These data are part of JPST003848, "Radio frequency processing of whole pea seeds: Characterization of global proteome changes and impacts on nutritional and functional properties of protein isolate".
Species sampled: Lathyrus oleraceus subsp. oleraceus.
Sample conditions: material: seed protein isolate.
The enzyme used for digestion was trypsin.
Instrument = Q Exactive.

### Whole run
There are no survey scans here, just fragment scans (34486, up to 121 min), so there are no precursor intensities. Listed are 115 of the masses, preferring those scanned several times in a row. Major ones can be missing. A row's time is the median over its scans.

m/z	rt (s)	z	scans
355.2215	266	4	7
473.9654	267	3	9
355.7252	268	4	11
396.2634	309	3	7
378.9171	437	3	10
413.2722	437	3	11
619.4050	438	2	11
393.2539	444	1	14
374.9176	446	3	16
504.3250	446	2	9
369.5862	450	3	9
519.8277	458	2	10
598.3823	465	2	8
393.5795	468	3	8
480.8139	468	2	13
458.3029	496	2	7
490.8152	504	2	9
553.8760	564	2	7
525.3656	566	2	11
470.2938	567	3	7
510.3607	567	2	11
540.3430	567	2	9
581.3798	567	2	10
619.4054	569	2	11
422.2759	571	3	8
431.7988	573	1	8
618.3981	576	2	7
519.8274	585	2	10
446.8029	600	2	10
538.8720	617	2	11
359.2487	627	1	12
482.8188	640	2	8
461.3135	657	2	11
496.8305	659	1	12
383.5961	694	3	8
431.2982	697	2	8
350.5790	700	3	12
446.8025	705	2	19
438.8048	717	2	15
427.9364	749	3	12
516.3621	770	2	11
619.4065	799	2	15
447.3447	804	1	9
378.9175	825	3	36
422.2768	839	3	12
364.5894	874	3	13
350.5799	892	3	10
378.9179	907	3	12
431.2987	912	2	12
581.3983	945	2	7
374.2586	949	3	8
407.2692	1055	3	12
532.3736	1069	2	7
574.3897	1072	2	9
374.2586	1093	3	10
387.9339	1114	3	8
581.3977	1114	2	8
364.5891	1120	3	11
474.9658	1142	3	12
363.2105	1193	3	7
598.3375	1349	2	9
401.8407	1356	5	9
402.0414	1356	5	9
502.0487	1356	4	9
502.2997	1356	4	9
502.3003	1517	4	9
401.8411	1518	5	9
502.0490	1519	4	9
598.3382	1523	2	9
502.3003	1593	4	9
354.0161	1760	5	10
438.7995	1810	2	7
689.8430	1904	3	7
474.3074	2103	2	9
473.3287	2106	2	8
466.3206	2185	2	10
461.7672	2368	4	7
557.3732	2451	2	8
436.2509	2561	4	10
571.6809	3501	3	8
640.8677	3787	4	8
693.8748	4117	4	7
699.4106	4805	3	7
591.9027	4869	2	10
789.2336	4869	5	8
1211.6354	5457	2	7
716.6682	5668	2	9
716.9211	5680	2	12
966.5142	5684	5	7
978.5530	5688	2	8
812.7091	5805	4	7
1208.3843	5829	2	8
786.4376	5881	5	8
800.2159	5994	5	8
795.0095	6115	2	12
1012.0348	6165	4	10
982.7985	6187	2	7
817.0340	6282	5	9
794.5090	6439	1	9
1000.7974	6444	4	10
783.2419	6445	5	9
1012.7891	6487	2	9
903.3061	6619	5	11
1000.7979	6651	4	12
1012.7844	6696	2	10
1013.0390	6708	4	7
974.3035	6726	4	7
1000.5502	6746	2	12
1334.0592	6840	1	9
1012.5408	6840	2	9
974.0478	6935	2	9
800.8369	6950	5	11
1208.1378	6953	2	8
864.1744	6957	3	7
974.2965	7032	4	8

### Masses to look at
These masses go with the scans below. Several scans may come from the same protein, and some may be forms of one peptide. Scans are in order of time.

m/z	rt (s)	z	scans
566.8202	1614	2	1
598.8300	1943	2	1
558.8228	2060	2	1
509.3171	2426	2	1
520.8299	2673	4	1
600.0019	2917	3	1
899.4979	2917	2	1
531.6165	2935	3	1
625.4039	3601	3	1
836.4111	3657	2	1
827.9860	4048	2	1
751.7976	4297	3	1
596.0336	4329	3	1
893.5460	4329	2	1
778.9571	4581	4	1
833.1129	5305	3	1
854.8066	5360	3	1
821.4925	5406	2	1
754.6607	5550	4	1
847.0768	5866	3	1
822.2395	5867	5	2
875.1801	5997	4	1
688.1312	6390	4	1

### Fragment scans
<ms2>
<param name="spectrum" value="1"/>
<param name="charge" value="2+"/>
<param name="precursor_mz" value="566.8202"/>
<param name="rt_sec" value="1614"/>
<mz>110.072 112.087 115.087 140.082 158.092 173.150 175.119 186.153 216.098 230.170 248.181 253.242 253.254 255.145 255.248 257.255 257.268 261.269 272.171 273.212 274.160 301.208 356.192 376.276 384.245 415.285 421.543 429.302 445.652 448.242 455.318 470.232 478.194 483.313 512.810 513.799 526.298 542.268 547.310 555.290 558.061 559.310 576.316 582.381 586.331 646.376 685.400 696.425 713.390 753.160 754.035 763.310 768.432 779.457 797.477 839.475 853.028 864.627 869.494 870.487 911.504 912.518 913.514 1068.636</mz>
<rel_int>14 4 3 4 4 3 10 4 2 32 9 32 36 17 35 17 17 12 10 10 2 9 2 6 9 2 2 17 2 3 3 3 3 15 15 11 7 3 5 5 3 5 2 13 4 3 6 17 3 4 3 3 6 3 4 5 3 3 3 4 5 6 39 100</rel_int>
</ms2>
Peptide call: (tmt)-AM(ox)VVNTPR (prob. 0.90)
Source protein: Ribonuclease (KIW84_051821, A0A9D4WM19)
Fragment ions:
112.087  imm R-NH3
158.092  y1-NH3
175.119  y1
230.170  intact tag
255.145  y2-NH3
272.171  y2
273.212  a1
301.208  b1
356.192  y3-NH3
384.245  b2-CH4SO
448.242  b2
470.232  y4-NH3
483.313  b3-CH4SO
547.310  b3
582.381  b4-CH4SO
586.331  y5
646.376  b4
685.400  y6
696.425  b5-CH4SO
768.432  y7-CH4SO
797.477  b6-CH4SO

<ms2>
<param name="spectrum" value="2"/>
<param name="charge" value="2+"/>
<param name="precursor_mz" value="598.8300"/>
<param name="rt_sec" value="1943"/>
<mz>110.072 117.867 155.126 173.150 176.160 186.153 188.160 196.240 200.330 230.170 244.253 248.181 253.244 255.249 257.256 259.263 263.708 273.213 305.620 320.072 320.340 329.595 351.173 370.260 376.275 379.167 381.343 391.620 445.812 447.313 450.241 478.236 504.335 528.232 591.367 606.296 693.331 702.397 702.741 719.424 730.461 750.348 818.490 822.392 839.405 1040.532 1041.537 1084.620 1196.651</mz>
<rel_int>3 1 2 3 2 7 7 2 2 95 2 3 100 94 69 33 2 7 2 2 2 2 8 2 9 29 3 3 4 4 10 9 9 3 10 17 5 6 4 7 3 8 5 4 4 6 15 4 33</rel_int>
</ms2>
Peptide call: [+229.1629]-C[+45.9877]VQSGAK[+229.1629] (prob. 0.90)
Source protein: T-complex protein 1 subunit eta (KIW84_020727, A0A9D4YAC2)
Fragment ions:
230.170  intact tag
351.173  a1
376.275  y1
379.167  b1
447.313  y2
450.241  a2
478.236  b2
504.335  y3
591.367  y4
606.296  b3
693.331  b4
702.397  y5-NH3
719.424  y5
750.348  b5
818.490  y6
1196.651  prec

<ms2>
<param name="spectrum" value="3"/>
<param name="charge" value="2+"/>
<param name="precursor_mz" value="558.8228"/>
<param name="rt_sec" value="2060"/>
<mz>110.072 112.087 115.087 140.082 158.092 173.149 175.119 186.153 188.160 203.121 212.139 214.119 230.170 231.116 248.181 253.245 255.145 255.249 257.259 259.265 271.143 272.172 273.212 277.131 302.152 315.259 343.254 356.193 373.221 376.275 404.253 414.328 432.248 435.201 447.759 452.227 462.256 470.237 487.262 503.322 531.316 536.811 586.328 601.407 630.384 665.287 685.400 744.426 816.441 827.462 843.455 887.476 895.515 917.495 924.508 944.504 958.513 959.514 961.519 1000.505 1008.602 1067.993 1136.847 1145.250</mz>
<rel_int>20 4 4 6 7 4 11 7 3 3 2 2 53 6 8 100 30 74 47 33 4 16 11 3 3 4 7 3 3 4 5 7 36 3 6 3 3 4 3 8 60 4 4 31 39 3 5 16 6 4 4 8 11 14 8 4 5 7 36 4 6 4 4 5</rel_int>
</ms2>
Relative to scan 1, this peptide measures about 15.99 Da lighter. Shared peaks include that scan's y1, y2, y5 and y6. Moved by the same mass: that scan's b2 to 432.248, b3 to 531.316, b4 to 630.384.
Peptide call: (tmt)-AMVVNTPR (prob. 0.99)
Source protein: Ribonuclease (KIW84_051821, A0A9D4WM19)
Fragment ions:
112.087  imm R-NH3
158.092  y1-NH3
175.119  y1
230.170  intact tag
255.145  y2-NH3
272.172  y2
273.212  a1
356.193  y3-NH3
373.221  y3
404.253  a2
432.248  b2
470.237  y4-NH3
487.262  y4
503.322  a3
531.316  b3
586.328  y5
630.384  b4
685.400  y6
744.426  b5
816.441  y7
827.462  b6-H2O

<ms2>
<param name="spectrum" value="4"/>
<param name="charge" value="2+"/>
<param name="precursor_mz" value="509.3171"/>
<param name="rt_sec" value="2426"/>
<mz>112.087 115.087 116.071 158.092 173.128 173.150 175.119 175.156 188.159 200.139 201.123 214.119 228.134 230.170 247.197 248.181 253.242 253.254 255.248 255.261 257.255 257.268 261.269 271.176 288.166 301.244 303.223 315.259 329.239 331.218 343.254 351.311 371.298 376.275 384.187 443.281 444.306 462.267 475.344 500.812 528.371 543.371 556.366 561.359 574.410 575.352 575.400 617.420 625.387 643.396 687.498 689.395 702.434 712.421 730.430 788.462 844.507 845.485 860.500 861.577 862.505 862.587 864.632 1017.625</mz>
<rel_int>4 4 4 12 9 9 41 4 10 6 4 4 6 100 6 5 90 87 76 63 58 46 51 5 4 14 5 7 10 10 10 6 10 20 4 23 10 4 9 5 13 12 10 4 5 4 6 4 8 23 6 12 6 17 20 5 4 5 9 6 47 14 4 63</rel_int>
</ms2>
Peptide call: (tmt)-VNLSSIR (prob. 0.90); or (tmt)-VNLSSLR (prob. 0.05)
Mass alone cannot separate the I and L versions.
Source protein: Ribonuclease (KIW84_051821, A0A9D4WM19)
Fragment ions under the best match:
112.087  imm R-NH3
158.092  y1-NH3
175.119  y1
230.170  intact tag
271.176  y2-NH3
301.244  a1
329.239  b1
443.281  b2
462.267  y4
528.371  a3
556.366  b3
575.352  y5
625.387  b4-H2O
643.396  b4
689.395  y6
702.434  a5
712.421  b5-H2O
730.430  b5
1017.625  prec

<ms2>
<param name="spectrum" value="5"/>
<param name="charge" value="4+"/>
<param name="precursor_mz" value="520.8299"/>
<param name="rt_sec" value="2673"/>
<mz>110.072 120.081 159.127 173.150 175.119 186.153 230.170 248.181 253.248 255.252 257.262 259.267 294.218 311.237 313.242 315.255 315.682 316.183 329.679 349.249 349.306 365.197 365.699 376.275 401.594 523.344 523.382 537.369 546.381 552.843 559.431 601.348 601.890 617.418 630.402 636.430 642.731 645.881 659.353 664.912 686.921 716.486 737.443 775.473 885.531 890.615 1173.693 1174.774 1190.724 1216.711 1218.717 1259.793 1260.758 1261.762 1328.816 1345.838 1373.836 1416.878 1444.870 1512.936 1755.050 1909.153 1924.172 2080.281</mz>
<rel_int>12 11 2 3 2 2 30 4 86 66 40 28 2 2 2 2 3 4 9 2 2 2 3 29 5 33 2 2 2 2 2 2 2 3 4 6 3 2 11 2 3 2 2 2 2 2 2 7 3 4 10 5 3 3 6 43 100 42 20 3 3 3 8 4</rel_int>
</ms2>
Peptide call: (tmt)-K(tmt)K(tmt)EEGNALFK(tmt) (prob. 0.99)
Source protein: peptidylprolyl isomerase (KIW84_046116, A0A9D4XQM5)
Fragment ions:
120.081  imm F
230.170  intact tag
294.218  b1++
376.275  y1
401.594  b4+++
523.344  y2
537.369  b3++
559.431  a1
601.890  b4++
630.402  b5++
636.430  y3
1259.793  b5
1345.838  a6
1373.836  b6
1416.878  a7
1444.870  b7
2080.281  prec

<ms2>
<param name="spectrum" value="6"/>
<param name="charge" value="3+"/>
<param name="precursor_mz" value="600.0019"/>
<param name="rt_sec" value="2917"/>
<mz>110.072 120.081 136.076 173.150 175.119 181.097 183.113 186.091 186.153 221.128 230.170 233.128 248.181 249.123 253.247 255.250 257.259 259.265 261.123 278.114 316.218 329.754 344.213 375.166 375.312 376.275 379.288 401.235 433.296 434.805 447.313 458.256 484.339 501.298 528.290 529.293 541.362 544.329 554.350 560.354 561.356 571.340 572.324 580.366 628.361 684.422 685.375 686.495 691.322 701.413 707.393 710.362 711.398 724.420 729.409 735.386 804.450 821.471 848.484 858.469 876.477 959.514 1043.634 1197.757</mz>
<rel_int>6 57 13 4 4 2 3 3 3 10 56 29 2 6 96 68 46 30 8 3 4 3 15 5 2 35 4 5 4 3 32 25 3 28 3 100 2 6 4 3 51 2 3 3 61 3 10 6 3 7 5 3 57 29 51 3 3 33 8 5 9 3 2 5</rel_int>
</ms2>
Peptide call: (tmt)-NGGAVTFTPYNAK(tmt) (prob. 0.99)
Source protein: Uncharacterized protein (KIW84_013360, A0A9D5BK51)
Fragment ions:
120.081  imm F
136.076  imm Y
221.128  int(TF-CO)
230.170  intact tag
233.128  int(PY-CO)
249.123  int(TF)
261.123  int(PY)
278.114  int(YN)
316.218  a1
344.213  b1
375.166  int(PYN)
376.275  y1
401.235  b2
447.313  y2
458.256  b3
501.298  a4
529.293  b4
544.329  y3-NH3
561.356  y3
628.361  b5
701.413  a6
707.393  y4-NH3
711.398  b6-H2O
724.420  y4
729.409  b6
804.450  y5-NH3
821.471  y5
848.484  a7
858.469  b7-H2O
876.477  b7
959.514  b8-H2O

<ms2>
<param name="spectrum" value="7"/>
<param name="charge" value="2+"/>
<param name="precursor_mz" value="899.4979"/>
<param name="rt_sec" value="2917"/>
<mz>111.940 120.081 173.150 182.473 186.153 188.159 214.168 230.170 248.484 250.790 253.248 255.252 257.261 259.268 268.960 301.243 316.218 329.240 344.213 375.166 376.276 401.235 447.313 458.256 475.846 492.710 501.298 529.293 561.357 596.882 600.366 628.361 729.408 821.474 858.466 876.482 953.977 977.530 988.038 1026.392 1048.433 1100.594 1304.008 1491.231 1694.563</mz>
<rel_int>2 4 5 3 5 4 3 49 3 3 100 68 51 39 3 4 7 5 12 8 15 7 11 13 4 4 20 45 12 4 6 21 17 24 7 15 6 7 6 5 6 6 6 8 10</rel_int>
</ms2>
The same neutral mass as scan 6, in a different charge state and at about the same time. Recurring here: that scan's b4, b5, b6, b7, y1, y2, y3 and y5.
Peptide call: (tmt)-NGGAVTFTPYNAK(tmt) (prob. 0.99)
Source protein: Uncharacterized protein (KIW84_013360, A0A9D5BK51)
Fragment ions:
120.081  imm F
230.170  intact tag
316.218  a1
344.213  b1
375.166  int(PYN)
376.276  y1
401.235  b2
447.313  y2
458.256  b3
501.298  a4
529.293  b4
561.357  y3
600.366  a5
628.361  b5
729.408  b6
821.474  y5
858.466  b7-H2O
876.482  b7
977.530  b8

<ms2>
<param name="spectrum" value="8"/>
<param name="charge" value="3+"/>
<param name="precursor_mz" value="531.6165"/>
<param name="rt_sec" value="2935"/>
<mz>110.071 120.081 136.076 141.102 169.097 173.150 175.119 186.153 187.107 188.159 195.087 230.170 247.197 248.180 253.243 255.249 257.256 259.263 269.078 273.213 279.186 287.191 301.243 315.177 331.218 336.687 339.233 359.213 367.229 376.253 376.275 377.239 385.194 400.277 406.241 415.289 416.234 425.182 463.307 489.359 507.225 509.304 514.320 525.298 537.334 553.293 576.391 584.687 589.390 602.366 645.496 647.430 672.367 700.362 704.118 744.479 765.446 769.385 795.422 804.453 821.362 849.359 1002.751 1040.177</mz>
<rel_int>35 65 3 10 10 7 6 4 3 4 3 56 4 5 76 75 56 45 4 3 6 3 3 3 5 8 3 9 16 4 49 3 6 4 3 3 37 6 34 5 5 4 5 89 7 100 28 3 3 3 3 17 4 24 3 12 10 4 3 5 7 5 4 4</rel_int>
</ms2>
Peptide call: [+229.1629]-EGHFC[+45.9877]PALSK[+229.1629] (prob. 0.90)
Source protein: peptidylprolyl isomerase (KIW84_046116, A0A9D4XQM5)
Fragment ions:
110.071  imm H
120.081  imm F
141.102  int(PA-CO)
169.097  int(PA)
195.087  int(GH)
230.170  intact tag
331.218  a1
359.213  b1
376.275  y1
416.234  b2
425.182  b5++
463.307  y2
525.298  a3
553.293  b3
576.391  y3
647.430  y4
672.367  a4
700.362  b4
744.479  y5
821.362  a5
849.359  b5

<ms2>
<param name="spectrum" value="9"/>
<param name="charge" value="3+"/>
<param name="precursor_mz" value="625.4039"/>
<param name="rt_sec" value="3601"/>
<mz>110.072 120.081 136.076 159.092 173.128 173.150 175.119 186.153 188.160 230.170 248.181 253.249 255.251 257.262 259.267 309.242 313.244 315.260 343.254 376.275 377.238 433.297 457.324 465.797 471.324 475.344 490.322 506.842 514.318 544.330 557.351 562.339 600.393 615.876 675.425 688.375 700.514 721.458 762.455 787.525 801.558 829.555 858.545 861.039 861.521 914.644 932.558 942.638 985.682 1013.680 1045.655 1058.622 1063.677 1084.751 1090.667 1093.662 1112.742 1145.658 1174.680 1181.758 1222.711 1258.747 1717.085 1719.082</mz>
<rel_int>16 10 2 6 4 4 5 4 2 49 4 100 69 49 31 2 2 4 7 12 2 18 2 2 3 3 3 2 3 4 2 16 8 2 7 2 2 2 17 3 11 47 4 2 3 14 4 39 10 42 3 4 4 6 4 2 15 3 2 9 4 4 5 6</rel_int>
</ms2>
Peptide call: (tmt)-IK(tmt)ELAVSIEGK(tmt) (prob. 0.99)
Source protein: T-complex protein 1 subunit eta (KIW84_020727, A0A9D4YAC2)
Fragment ions:
230.170  intact tag
315.260  a1
343.254  b1
376.275  y1
433.297  y2
514.318  y8-H2O++
544.330  y3-H2O
562.339  y3
600.393  b7++
675.425  y4
700.514  b2
721.458  b9++
762.455  y5
801.558  a3
829.555  b3
861.521  y6
914.644  a4
932.558  y7
942.638  b4
985.682  a5
1013.680  b5
1045.655  y8
1084.751  a6
1112.742  b6
1174.680  y9
1181.758  b7-H2O

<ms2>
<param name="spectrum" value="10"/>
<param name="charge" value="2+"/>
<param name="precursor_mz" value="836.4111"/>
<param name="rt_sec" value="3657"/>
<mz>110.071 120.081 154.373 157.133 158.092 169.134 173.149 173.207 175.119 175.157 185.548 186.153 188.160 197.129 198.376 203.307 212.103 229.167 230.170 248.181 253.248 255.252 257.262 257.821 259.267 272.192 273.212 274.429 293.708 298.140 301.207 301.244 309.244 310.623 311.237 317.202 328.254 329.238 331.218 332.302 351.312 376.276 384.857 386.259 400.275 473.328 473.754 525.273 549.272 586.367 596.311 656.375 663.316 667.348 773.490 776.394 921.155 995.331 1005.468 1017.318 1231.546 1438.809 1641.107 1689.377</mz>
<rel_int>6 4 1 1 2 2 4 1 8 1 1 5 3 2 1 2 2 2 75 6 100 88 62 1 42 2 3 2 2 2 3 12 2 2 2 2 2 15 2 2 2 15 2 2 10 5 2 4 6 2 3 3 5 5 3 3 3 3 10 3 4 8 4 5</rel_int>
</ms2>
Peptide call: [+229.1629]-VAC[+45.9877]NLNDAAC[+45.9877]K[+229.1629] (prob. 0.90)
Source protein: peptidylprolyl isomerase (KIW84_046116, A0A9D4XQM5)
Fragment ions:
230.170  intact tag
301.244  a1
329.238  b1
376.276  y1
400.275  b2
525.273  y2
549.272  b3
596.311  y3
663.316  b4
667.348  y4
776.394  b5
1005.468  b7

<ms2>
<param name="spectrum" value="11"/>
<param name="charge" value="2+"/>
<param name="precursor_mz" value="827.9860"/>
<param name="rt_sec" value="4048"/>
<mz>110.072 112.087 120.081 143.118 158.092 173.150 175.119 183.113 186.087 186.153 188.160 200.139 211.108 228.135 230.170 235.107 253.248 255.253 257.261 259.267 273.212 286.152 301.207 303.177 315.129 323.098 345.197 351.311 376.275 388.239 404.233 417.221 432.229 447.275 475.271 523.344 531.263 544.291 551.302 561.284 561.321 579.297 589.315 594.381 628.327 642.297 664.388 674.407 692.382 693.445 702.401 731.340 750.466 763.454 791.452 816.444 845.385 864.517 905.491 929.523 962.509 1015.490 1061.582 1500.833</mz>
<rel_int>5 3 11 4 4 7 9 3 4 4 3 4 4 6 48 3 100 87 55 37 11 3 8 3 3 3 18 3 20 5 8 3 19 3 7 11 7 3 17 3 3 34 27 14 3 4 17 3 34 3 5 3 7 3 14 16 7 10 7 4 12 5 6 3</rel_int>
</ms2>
Peptide call: (tmt)-DSFLVNGVAFK(tmt) (prob. 0.99)
Source protein: T-complex protein 1 subunit eta (KIW84_020727, A0A9D4YAC2)
Fragment ions:
120.081  imm F
228.135  int(GVA)
230.170  intact tag
345.197  b1
376.275  y1
404.233  a2
432.229  b2
523.344  y2
551.302  a3
561.284  b3-H2O
579.297  b3
594.381  y3
664.388  a4
692.382  b4
693.445  y4
750.466  y5
763.454  a5
791.452  b5
864.517  y6
905.491  b6
962.509  b7
1061.582  b8

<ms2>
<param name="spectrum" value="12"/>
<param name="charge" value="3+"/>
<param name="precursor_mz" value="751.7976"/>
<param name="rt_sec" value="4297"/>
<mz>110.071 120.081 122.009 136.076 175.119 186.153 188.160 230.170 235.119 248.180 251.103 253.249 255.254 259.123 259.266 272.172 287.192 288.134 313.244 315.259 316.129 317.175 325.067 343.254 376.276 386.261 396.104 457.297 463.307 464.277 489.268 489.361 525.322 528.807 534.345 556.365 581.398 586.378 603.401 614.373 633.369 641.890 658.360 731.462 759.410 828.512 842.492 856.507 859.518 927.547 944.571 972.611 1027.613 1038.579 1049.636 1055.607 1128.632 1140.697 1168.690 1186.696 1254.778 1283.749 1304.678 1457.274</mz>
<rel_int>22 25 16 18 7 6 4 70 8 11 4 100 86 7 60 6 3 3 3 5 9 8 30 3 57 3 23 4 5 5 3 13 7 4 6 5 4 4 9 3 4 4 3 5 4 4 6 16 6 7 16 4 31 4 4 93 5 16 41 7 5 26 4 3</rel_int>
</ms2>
Peptide call: (tmt)-RLVEEAQLIIQQNIK(tmt) (prob. 0.99)
Source protein: Uncharacterized protein (KIW84_053655, A0A9D5AJ26)
Fragment ions:
230.170  intact tag
376.276  y1
464.277  b6++
489.361  y2
581.398  b3-NH3
586.378  y3-NH3
603.401  y3
731.462  y4
828.512  a5
842.492  y5-NH3
856.507  b5
859.518  y5
927.547  b6
972.611  y6
1027.613  a7
1038.579  b7-NH3
1055.607  b7
1140.697  a8
1168.690  b8

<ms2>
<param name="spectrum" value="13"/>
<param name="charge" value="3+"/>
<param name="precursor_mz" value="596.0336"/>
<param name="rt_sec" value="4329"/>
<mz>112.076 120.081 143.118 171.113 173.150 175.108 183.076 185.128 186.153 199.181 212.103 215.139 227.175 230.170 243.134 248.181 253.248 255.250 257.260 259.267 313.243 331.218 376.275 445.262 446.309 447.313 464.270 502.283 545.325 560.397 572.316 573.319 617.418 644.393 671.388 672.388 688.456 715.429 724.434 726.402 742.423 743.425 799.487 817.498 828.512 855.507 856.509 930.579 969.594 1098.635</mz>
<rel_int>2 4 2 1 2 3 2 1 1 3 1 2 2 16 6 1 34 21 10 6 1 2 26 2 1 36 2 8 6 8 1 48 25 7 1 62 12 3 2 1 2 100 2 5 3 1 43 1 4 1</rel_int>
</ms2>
Peptide call: (tmt)-TNGAVALLEAGLAK(tmt) (prob. 0.99)
Source protein: Ribonuclease (KIW84_051821, A0A9D4WM19)
Fragment ions:
143.118  int(AV-CO)
171.113  int(AV)
185.128  int(AL)
199.181  int(LL-CO)
215.139  int(LE-CO)
227.175  int(LL)
230.170  intact tag
243.134  int(LE)
331.218  b1
376.275  y1
445.262  b2
447.313  y2
502.283  b3
545.325  a4
560.397  y3
573.319  b4
617.418  y4
644.393  a5
672.388  b5
688.456  y5
715.429  a6
726.402  b6-NH3
743.425  b6
799.487  y6-H2O
817.498  y6
828.512  a7
856.509  b7
930.579  y7
969.594  b8
1098.635  b9

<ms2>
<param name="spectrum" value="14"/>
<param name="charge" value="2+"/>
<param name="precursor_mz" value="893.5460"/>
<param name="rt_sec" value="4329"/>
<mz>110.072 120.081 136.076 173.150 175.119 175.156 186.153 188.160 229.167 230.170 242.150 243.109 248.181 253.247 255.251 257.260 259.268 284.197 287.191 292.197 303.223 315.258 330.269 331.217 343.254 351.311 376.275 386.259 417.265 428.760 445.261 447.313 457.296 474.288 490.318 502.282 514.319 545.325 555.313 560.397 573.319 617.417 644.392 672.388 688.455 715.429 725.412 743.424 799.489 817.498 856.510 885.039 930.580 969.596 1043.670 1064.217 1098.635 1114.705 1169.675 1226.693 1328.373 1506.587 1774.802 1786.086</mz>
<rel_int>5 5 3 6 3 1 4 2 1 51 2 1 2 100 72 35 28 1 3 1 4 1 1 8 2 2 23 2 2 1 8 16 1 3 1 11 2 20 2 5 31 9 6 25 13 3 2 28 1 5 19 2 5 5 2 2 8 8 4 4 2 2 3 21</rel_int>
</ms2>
Same neutral mass as scan 13, in a different charge state and at about the same time. Shared peaks include that scan's b9, y1, y2, y3, y4, y5, y6 and y7.
Peptide call: (tmt)-TNGAVALLEAGLAK(tmt) (prob. 0.99)
Source protein: Ribonuclease (KIW84_051821, A0A9D4WM19)
Fragment ions:
230.170  intact tag
242.150  int(AVA)
243.109  int(NGA)
284.197  int(VAL)
303.223  a1
331.217  b1
376.275  y1
417.265  a2
445.261  b2
447.313  y2
474.288  a3
502.282  b3
545.325  a4
555.313  b4-H2O
560.397  y3
573.319  b4
617.417  y4
644.392  a5
672.388  b5
688.455  y5
715.429  a6
725.412  b6-H2O
743.424  b6
799.489  y6-H2O
817.498  y6
856.510  b7
885.039  prec-NH3++
930.580  y7
969.596  b8
1043.670  y8
1098.635  b9
1114.705  y9
1169.675  b10
1226.693  b11
1786.086  prec

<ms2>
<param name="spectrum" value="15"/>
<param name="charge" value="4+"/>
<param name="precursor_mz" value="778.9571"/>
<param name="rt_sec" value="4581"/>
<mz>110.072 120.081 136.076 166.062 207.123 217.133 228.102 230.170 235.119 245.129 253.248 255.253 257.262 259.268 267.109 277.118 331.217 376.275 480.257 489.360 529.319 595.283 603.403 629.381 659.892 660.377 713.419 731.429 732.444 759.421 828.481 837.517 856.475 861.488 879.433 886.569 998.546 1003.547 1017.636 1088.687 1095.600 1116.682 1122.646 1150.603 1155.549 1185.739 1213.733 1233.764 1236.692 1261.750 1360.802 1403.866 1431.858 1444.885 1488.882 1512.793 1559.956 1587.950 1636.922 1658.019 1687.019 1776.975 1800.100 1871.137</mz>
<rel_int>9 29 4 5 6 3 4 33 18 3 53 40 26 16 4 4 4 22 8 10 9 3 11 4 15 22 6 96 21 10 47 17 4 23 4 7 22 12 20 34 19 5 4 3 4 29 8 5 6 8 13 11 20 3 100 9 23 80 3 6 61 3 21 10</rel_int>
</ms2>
Peptide call: (tmt)-TLTDK(tmt)PFGIGVVLAFPHEENLK(tmt) (prob. 0.99)
Source protein: Uncharacterized protein (KIW84_053655, A0A9D5AJ26)
Fragment ions:
110.072  imm H
120.081  imm F
207.123  int(PH-CO)
217.133  int(PF-CO)
230.170  intact tag
235.119  int(PH)
245.129  int(PF)
267.109  int(HE)
331.217  b1
376.275  y1
489.360  y2
603.403  y3
659.892  b8++
660.377  b4
732.444  y4
861.488  y5
998.546  y6
1017.636  b5
1095.600  y7
1233.764  a7
1261.750  b7
1403.866  a9
1431.858  b9
1488.882  b10
1559.956  a11
1587.950  b11
1687.019  b12
1800.100  b13
1871.137  b14

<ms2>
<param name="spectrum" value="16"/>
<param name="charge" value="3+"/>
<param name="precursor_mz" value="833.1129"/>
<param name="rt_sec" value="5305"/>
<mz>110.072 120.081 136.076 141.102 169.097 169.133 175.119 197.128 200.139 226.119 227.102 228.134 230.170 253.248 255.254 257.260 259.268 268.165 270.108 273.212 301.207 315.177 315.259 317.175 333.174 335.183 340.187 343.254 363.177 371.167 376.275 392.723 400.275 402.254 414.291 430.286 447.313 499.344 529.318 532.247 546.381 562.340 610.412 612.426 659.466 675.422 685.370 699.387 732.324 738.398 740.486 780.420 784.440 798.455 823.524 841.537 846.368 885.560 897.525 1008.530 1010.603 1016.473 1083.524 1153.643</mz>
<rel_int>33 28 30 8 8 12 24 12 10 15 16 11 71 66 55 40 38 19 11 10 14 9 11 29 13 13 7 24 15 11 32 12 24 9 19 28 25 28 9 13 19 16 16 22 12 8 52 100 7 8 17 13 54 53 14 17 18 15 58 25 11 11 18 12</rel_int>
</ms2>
Peptide call: [+229.1629]-VAVLQTYWGDC[+45.9877]TPELVAK[+229.1629] (prob. 0.90)
Source protein: Uncharacterized protein (KIW84_053655, A0A9D5AJ26)
Fragment ions:
136.076  imm Y
230.170  intact tag
376.275  y1
400.275  b2
430.286  y2-NH3
447.313  y2
499.344  b3
546.381  y3
612.426  b4
659.466  y4
740.486  b5
823.524  b6-H2O
841.537  b6
885.560  y6

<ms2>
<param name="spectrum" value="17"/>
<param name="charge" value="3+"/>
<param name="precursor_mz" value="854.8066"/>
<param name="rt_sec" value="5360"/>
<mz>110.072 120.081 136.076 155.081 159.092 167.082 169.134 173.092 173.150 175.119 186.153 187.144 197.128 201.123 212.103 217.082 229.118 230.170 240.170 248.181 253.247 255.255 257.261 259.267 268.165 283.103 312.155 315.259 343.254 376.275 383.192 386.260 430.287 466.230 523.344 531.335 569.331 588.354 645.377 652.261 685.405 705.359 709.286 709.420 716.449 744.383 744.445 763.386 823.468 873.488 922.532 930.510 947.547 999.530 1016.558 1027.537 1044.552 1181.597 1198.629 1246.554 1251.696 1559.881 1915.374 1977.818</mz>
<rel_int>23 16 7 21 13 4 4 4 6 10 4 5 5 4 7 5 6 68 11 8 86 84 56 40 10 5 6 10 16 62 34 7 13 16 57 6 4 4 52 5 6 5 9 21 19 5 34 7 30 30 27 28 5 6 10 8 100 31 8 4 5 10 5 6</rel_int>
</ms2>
Peptide call: (tmt)-LSTGGVEGNPGIDTIVNWFK(tmt) (prob. 0.99)
Source protein: Uncharacterized protein (KIW84_013360, A0A9D5BK51)
Fragment ions:
120.081  imm F
155.081  int(PG)
159.092  imm W
201.123  int(VE-CO)
212.103  int(NP)
217.082  int(DT)
229.118  int(VE)
230.170  intact tag
268.165  int(PGI)
315.259  a1
343.254  b1
376.275  y1
383.192  int(PGID)
430.287  b2
523.344  y2
531.335  b3
588.354  b4
645.377  b5
709.420  y3
716.449  a6
744.445  b6
823.468  y4
873.488  b7
922.532  y5
930.510  b8
1016.558  a9
1044.552  b9
1181.597  b11-NH3
1198.629  b11
1251.696  y8

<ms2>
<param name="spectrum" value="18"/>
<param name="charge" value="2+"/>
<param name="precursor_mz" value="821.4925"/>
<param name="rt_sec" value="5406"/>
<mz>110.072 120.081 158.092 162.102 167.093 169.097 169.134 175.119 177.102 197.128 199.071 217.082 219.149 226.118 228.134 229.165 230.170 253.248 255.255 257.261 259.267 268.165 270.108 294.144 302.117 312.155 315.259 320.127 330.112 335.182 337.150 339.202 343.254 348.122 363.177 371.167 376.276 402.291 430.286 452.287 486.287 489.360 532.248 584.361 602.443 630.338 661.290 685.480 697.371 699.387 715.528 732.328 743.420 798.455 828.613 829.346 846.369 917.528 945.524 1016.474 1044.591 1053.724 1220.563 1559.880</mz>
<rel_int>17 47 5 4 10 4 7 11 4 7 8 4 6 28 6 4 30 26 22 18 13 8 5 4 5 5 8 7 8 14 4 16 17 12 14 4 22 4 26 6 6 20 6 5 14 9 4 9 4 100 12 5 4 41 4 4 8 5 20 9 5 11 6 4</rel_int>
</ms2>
Peptide call: (ac)-SSMLQPQIILLK(tmt) (prob. 0.98)
Source protein: T-complex protein 1 subunit eta (KIW84_020727, A0A9D4YAC2)
Fragment ions:
199.071  b2-H2O
217.082  b2
230.170  intact tag
320.127  a3
330.112  b3-H2O
348.122  b3
376.276  y1
489.360  y2
602.443  y3
715.528  y4
828.613  y5
1053.724  y7

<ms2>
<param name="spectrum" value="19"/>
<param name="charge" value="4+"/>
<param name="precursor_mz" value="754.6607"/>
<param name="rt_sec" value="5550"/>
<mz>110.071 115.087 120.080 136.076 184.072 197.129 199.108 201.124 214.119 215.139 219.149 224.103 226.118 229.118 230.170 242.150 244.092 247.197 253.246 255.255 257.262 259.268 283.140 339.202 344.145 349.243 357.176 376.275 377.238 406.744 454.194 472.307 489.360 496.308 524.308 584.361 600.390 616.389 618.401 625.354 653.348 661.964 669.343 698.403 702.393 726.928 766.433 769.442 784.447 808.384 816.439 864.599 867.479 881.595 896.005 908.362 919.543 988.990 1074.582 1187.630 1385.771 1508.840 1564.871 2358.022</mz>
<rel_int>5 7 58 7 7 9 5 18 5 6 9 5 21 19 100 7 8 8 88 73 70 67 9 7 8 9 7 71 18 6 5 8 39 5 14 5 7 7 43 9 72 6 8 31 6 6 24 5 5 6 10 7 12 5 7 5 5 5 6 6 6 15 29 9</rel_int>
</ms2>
Peptide call: unknown

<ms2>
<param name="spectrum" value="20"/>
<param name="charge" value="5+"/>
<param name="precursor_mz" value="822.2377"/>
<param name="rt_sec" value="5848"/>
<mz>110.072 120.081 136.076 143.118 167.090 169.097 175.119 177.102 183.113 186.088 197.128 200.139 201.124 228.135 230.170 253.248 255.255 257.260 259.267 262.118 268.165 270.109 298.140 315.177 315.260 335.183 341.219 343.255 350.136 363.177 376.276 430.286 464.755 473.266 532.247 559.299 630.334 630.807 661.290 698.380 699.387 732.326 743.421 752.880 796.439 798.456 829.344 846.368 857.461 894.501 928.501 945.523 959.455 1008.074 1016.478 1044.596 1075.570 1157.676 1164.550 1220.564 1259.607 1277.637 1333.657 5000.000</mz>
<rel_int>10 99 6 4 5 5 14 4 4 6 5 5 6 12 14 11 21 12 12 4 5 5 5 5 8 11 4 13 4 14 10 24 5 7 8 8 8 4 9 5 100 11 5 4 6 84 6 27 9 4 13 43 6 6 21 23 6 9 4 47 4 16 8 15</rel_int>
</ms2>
Peptide call: unidentified

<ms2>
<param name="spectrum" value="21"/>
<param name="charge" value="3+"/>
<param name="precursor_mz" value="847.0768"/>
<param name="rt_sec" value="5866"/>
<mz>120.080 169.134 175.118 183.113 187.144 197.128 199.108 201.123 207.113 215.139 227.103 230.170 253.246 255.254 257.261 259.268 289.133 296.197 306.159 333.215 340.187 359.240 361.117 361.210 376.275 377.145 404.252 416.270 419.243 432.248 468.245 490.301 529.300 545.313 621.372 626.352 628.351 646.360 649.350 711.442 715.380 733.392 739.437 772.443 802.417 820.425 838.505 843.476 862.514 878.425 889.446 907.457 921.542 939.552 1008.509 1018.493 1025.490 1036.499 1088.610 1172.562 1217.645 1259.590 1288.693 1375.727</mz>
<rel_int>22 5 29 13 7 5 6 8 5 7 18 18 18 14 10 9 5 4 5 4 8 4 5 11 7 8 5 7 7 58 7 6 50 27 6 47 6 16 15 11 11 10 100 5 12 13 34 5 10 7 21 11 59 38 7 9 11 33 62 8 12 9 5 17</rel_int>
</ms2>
Peptide call: (tmt)-SVETSSSELMSFFNDMVLMR (prob. 0.99)
Source protein: Pyruvate dehydrogenase E1 component subunit alpha (KIW84_043797, A0A9D5AV12)
Fragment ions:
120.080  imm F
175.118  y1
230.170  intact tag
289.133  y2-NH3
306.159  y2
361.117  int(NDM)
377.145  int(FND)
416.270  b2
419.243  y3
545.313  b3
628.351  b4-H2O
646.360  b4
649.350  y5
715.380  b5-H2O
733.392  b5
802.417  b6-H2O
820.425  b6
878.425  y7
889.446  b7-H2O
907.457  b7
1008.509  a8
1018.493  b8-H2O
1025.490  y8
1036.499  b8
1172.562  y9
1259.590  y10
Likely also present: (tmt)-MAPPLVTLLSAEPEIQYVALR (3+, m/z 847.49): y3 359.240, b2 432.248, b3 529.300, y5 621.372, b4 626.352, b5 739.437, b6 838.505, y7 862.514, b7 939.552, y9 1088.610, y10 1217.645, y11 1288.693, y12 1375.727

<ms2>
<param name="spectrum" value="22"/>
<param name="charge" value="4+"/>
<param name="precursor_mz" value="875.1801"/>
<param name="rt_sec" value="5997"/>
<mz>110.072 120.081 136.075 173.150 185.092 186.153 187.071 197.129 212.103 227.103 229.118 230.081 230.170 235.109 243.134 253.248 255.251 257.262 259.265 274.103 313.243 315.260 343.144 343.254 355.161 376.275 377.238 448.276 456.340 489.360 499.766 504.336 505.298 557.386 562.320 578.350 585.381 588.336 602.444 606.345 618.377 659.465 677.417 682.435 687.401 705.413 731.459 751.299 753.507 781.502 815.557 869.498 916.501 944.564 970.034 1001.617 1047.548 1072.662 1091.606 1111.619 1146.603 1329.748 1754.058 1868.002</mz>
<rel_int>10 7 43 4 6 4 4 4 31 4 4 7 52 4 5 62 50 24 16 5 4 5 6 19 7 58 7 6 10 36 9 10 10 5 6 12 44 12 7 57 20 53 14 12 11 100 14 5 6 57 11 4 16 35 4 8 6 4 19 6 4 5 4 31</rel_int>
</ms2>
Peptide call: [+229.1629]-FAGTVPNMTTTGDLESMC[+45.9877]MYAGEGVGLIK[+229.1629] (prob. 0.90)
Source protein: Uncharacterized protein (KIW84_053655, A0A9D5AJ26)
Fragment ions:
120.081  imm F
136.075  imm Y
187.071  int(GE)
197.129  int(VP)
212.103  int(PN)
229.118  int(DL)
230.170  intact tag
235.109  int(YA)
243.134  int(LE)
274.103  int(TGD)
343.144  int(PNM)
376.275  y1
377.238  b1
448.276  b2
489.360  y2
505.298  b3
578.350  a4
588.336  b4-H2O
602.444  y3
606.345  b4
659.465  y4
677.417  a5
687.401  b5-H2O
705.413  b5
815.557  y6
916.501  b7
1001.617  y8
1047.548  b8
1072.662  y9

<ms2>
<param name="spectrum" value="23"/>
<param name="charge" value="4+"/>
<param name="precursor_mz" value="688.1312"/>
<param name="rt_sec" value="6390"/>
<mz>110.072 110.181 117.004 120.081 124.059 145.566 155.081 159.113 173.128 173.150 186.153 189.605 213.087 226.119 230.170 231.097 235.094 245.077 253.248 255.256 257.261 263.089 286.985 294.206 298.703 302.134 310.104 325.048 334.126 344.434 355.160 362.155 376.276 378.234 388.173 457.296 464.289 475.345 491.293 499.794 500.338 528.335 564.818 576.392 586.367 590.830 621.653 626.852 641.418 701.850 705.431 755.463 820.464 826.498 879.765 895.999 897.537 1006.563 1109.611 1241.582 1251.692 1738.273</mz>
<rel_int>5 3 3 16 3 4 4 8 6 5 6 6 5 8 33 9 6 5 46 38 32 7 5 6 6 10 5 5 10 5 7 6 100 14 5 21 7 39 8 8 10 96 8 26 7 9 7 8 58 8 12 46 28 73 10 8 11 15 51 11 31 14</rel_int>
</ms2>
Peptide call: [+229.1629]-INAINAATEAAC[+45.9877]LVLSVDETVK[+229.1629] (prob. 0.90)
Source protein: T-complex protein 1 subunit eta (KIW84_020727, A0A9D4YAC2)
Fragment ions:
213.087  int(TE-H2O)
230.170  intact tag
231.097  int(TE)
235.094  int(C[+45.9877]L-CO)
245.077  int(DE)
263.089  int(C[+45.9877]L)
302.134  int(ATE)
334.126  int(AC[+45.9877]L)
362.155  int(C[+45.9877]LV)
376.276  y1
457.296  b2
475.345  y2
500.338  a3
528.335  b3
576.392  y3
641.418  b4
705.431  y4
755.463  b5
820.464  y5
826.498  b6
897.537  b7
1006.563  y7
1109.611  b9-H2O
1251.692  b11-H2O

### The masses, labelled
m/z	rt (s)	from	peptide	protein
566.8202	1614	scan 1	(tmt)-AM(ox)VVNTPR	Ribonuclease (A0A9D4WM19)
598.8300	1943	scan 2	[+229.1629]-C[+45.9877]VQSGAK[+229.1629]	T-complex protein 1 subunit eta (A0A9D4YAC2)
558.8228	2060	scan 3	(tmt)-AMVVNTPR	Ribonuclease (A0A9D4WM19)
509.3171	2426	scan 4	(tmt)-VNLSSIR	Ribonuclease (A0A9D4WM19)
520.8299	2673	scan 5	(tmt)-K(tmt)K(tmt)EEGNALFK(tmt)	peptidylprolyl isomerase (A0A9D4XQM5)
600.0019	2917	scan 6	(tmt)-NGGAVTFTPYNAK(tmt)	Uncharacterized protein (A0A9D5BK51)
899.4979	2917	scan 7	(tmt)-NGGAVTFTPYNAK(tmt)	Uncharacterized protein (A0A9D5BK51)
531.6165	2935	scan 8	[+229.1629]-EGHFC[+45.9877]PALSK[+229.1629]	peptidylprolyl isomerase (A0A9D4XQM5)
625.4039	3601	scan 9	(tmt)-IK(tmt)ELAVSIEGK(tmt)	T-complex protein 1 subunit eta (A0A9D4YAC2)
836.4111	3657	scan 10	[+229.1629]-VAC[+45.9877]NLNDAAC[+45.9877]K[+229.1629]	peptidylprolyl isomerase (A0A9D4XQM5)
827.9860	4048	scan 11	(tmt)-DSFLVNGVAFK(tmt)	T-complex protein 1 subunit eta (A0A9D4YAC2)
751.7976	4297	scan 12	(tmt)-RLVEEAQLIIQQNIK(tmt)	Uncharacterized protein (A0A9D5AJ26)
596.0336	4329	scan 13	(tmt)-TNGAVALLEAGLAK(tmt)	Ribonuclease (A0A9D4WM19)
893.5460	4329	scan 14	(tmt)-TNGAVALLEAGLAK(tmt)	Ribonuclease (A0A9D4WM19)
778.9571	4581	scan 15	(tmt)-TLTDK(tmt)PFGIGVVLAFPHEENLK(tmt)	Uncharacterized protein (A0A9D5AJ26)
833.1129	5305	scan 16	[+229.1629]-VAVLQTYWGDC[+45.9877]TPELVAK[+229.1629]	Uncharacterized protein (A0A9D5AJ26)
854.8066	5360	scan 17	(tmt)-LSTGGVEGNPGIDTIVNWFK(tmt)	Uncharacterized protein (A0A9D5BK51)
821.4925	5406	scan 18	(ac)-SSMLQPQIILLK(tmt)	T-complex protein 1 subunit eta (A0A9D4YAC2)
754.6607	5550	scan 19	unassigned	-
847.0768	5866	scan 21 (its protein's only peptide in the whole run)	(tmt)-SVETSSSELMSFFNDMVLMR	Pyruvate dehydrogenase E1 component subunit alpha (A0A9D5AV12) (rests on one peptide)
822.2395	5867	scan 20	unassigned	-
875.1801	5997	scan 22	[+229.1629]-FAGTVPNMTTTGDLESMC[+45.9877]MYAGEGVGLIK[+229.1629]	Uncharacterized protein (A0A9D5AJ26)
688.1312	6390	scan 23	[+229.1629]-INAINAATEAAC[+45.9877]LVLSVDETVK[+229.1629]	T-complex protein 1 subunit eta (A0A9D4YAC2)

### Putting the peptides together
- Scans 1, 3, 4, 13 and 14: 3 peptides of Ribonuclease (KIW84_051821, A0A9D4WM19). These scans cover residues 413-419, 668-681 and 800-807 of its 989 residues.
- Scans 2, 9, 11, 18 and 23: 5 peptides of T-complex protein 1 subunit eta (KIW84_020727, A0A9D4YAC2). These scans cover residues 2-13, 139-149, 210-220, 284-290 and 506-527 of its 561 residues.
- Scans 5, 8 and 10: 3 peptides of peptidylprolyl isomerase (KIW84_046116, A0A9D4XQM5). These scans cover residues 203-212, 405-414 and 451-461 of its 575 residues.
- Scans 6, 7 and 17: 2 peptides of Uncharacterized protein (KIW84_013360, A0A9D5BK51). These scans cover residues 81-93 and 132-151 of its 205 residues.
- Scans 12, 15, 16 and 22: 4 peptides of Uncharacterized protein (KIW84_053655, A0A9D5AJ26). These scans cover residues 60-81, 88-105, 277-305 and 316-330 of its 330 residues.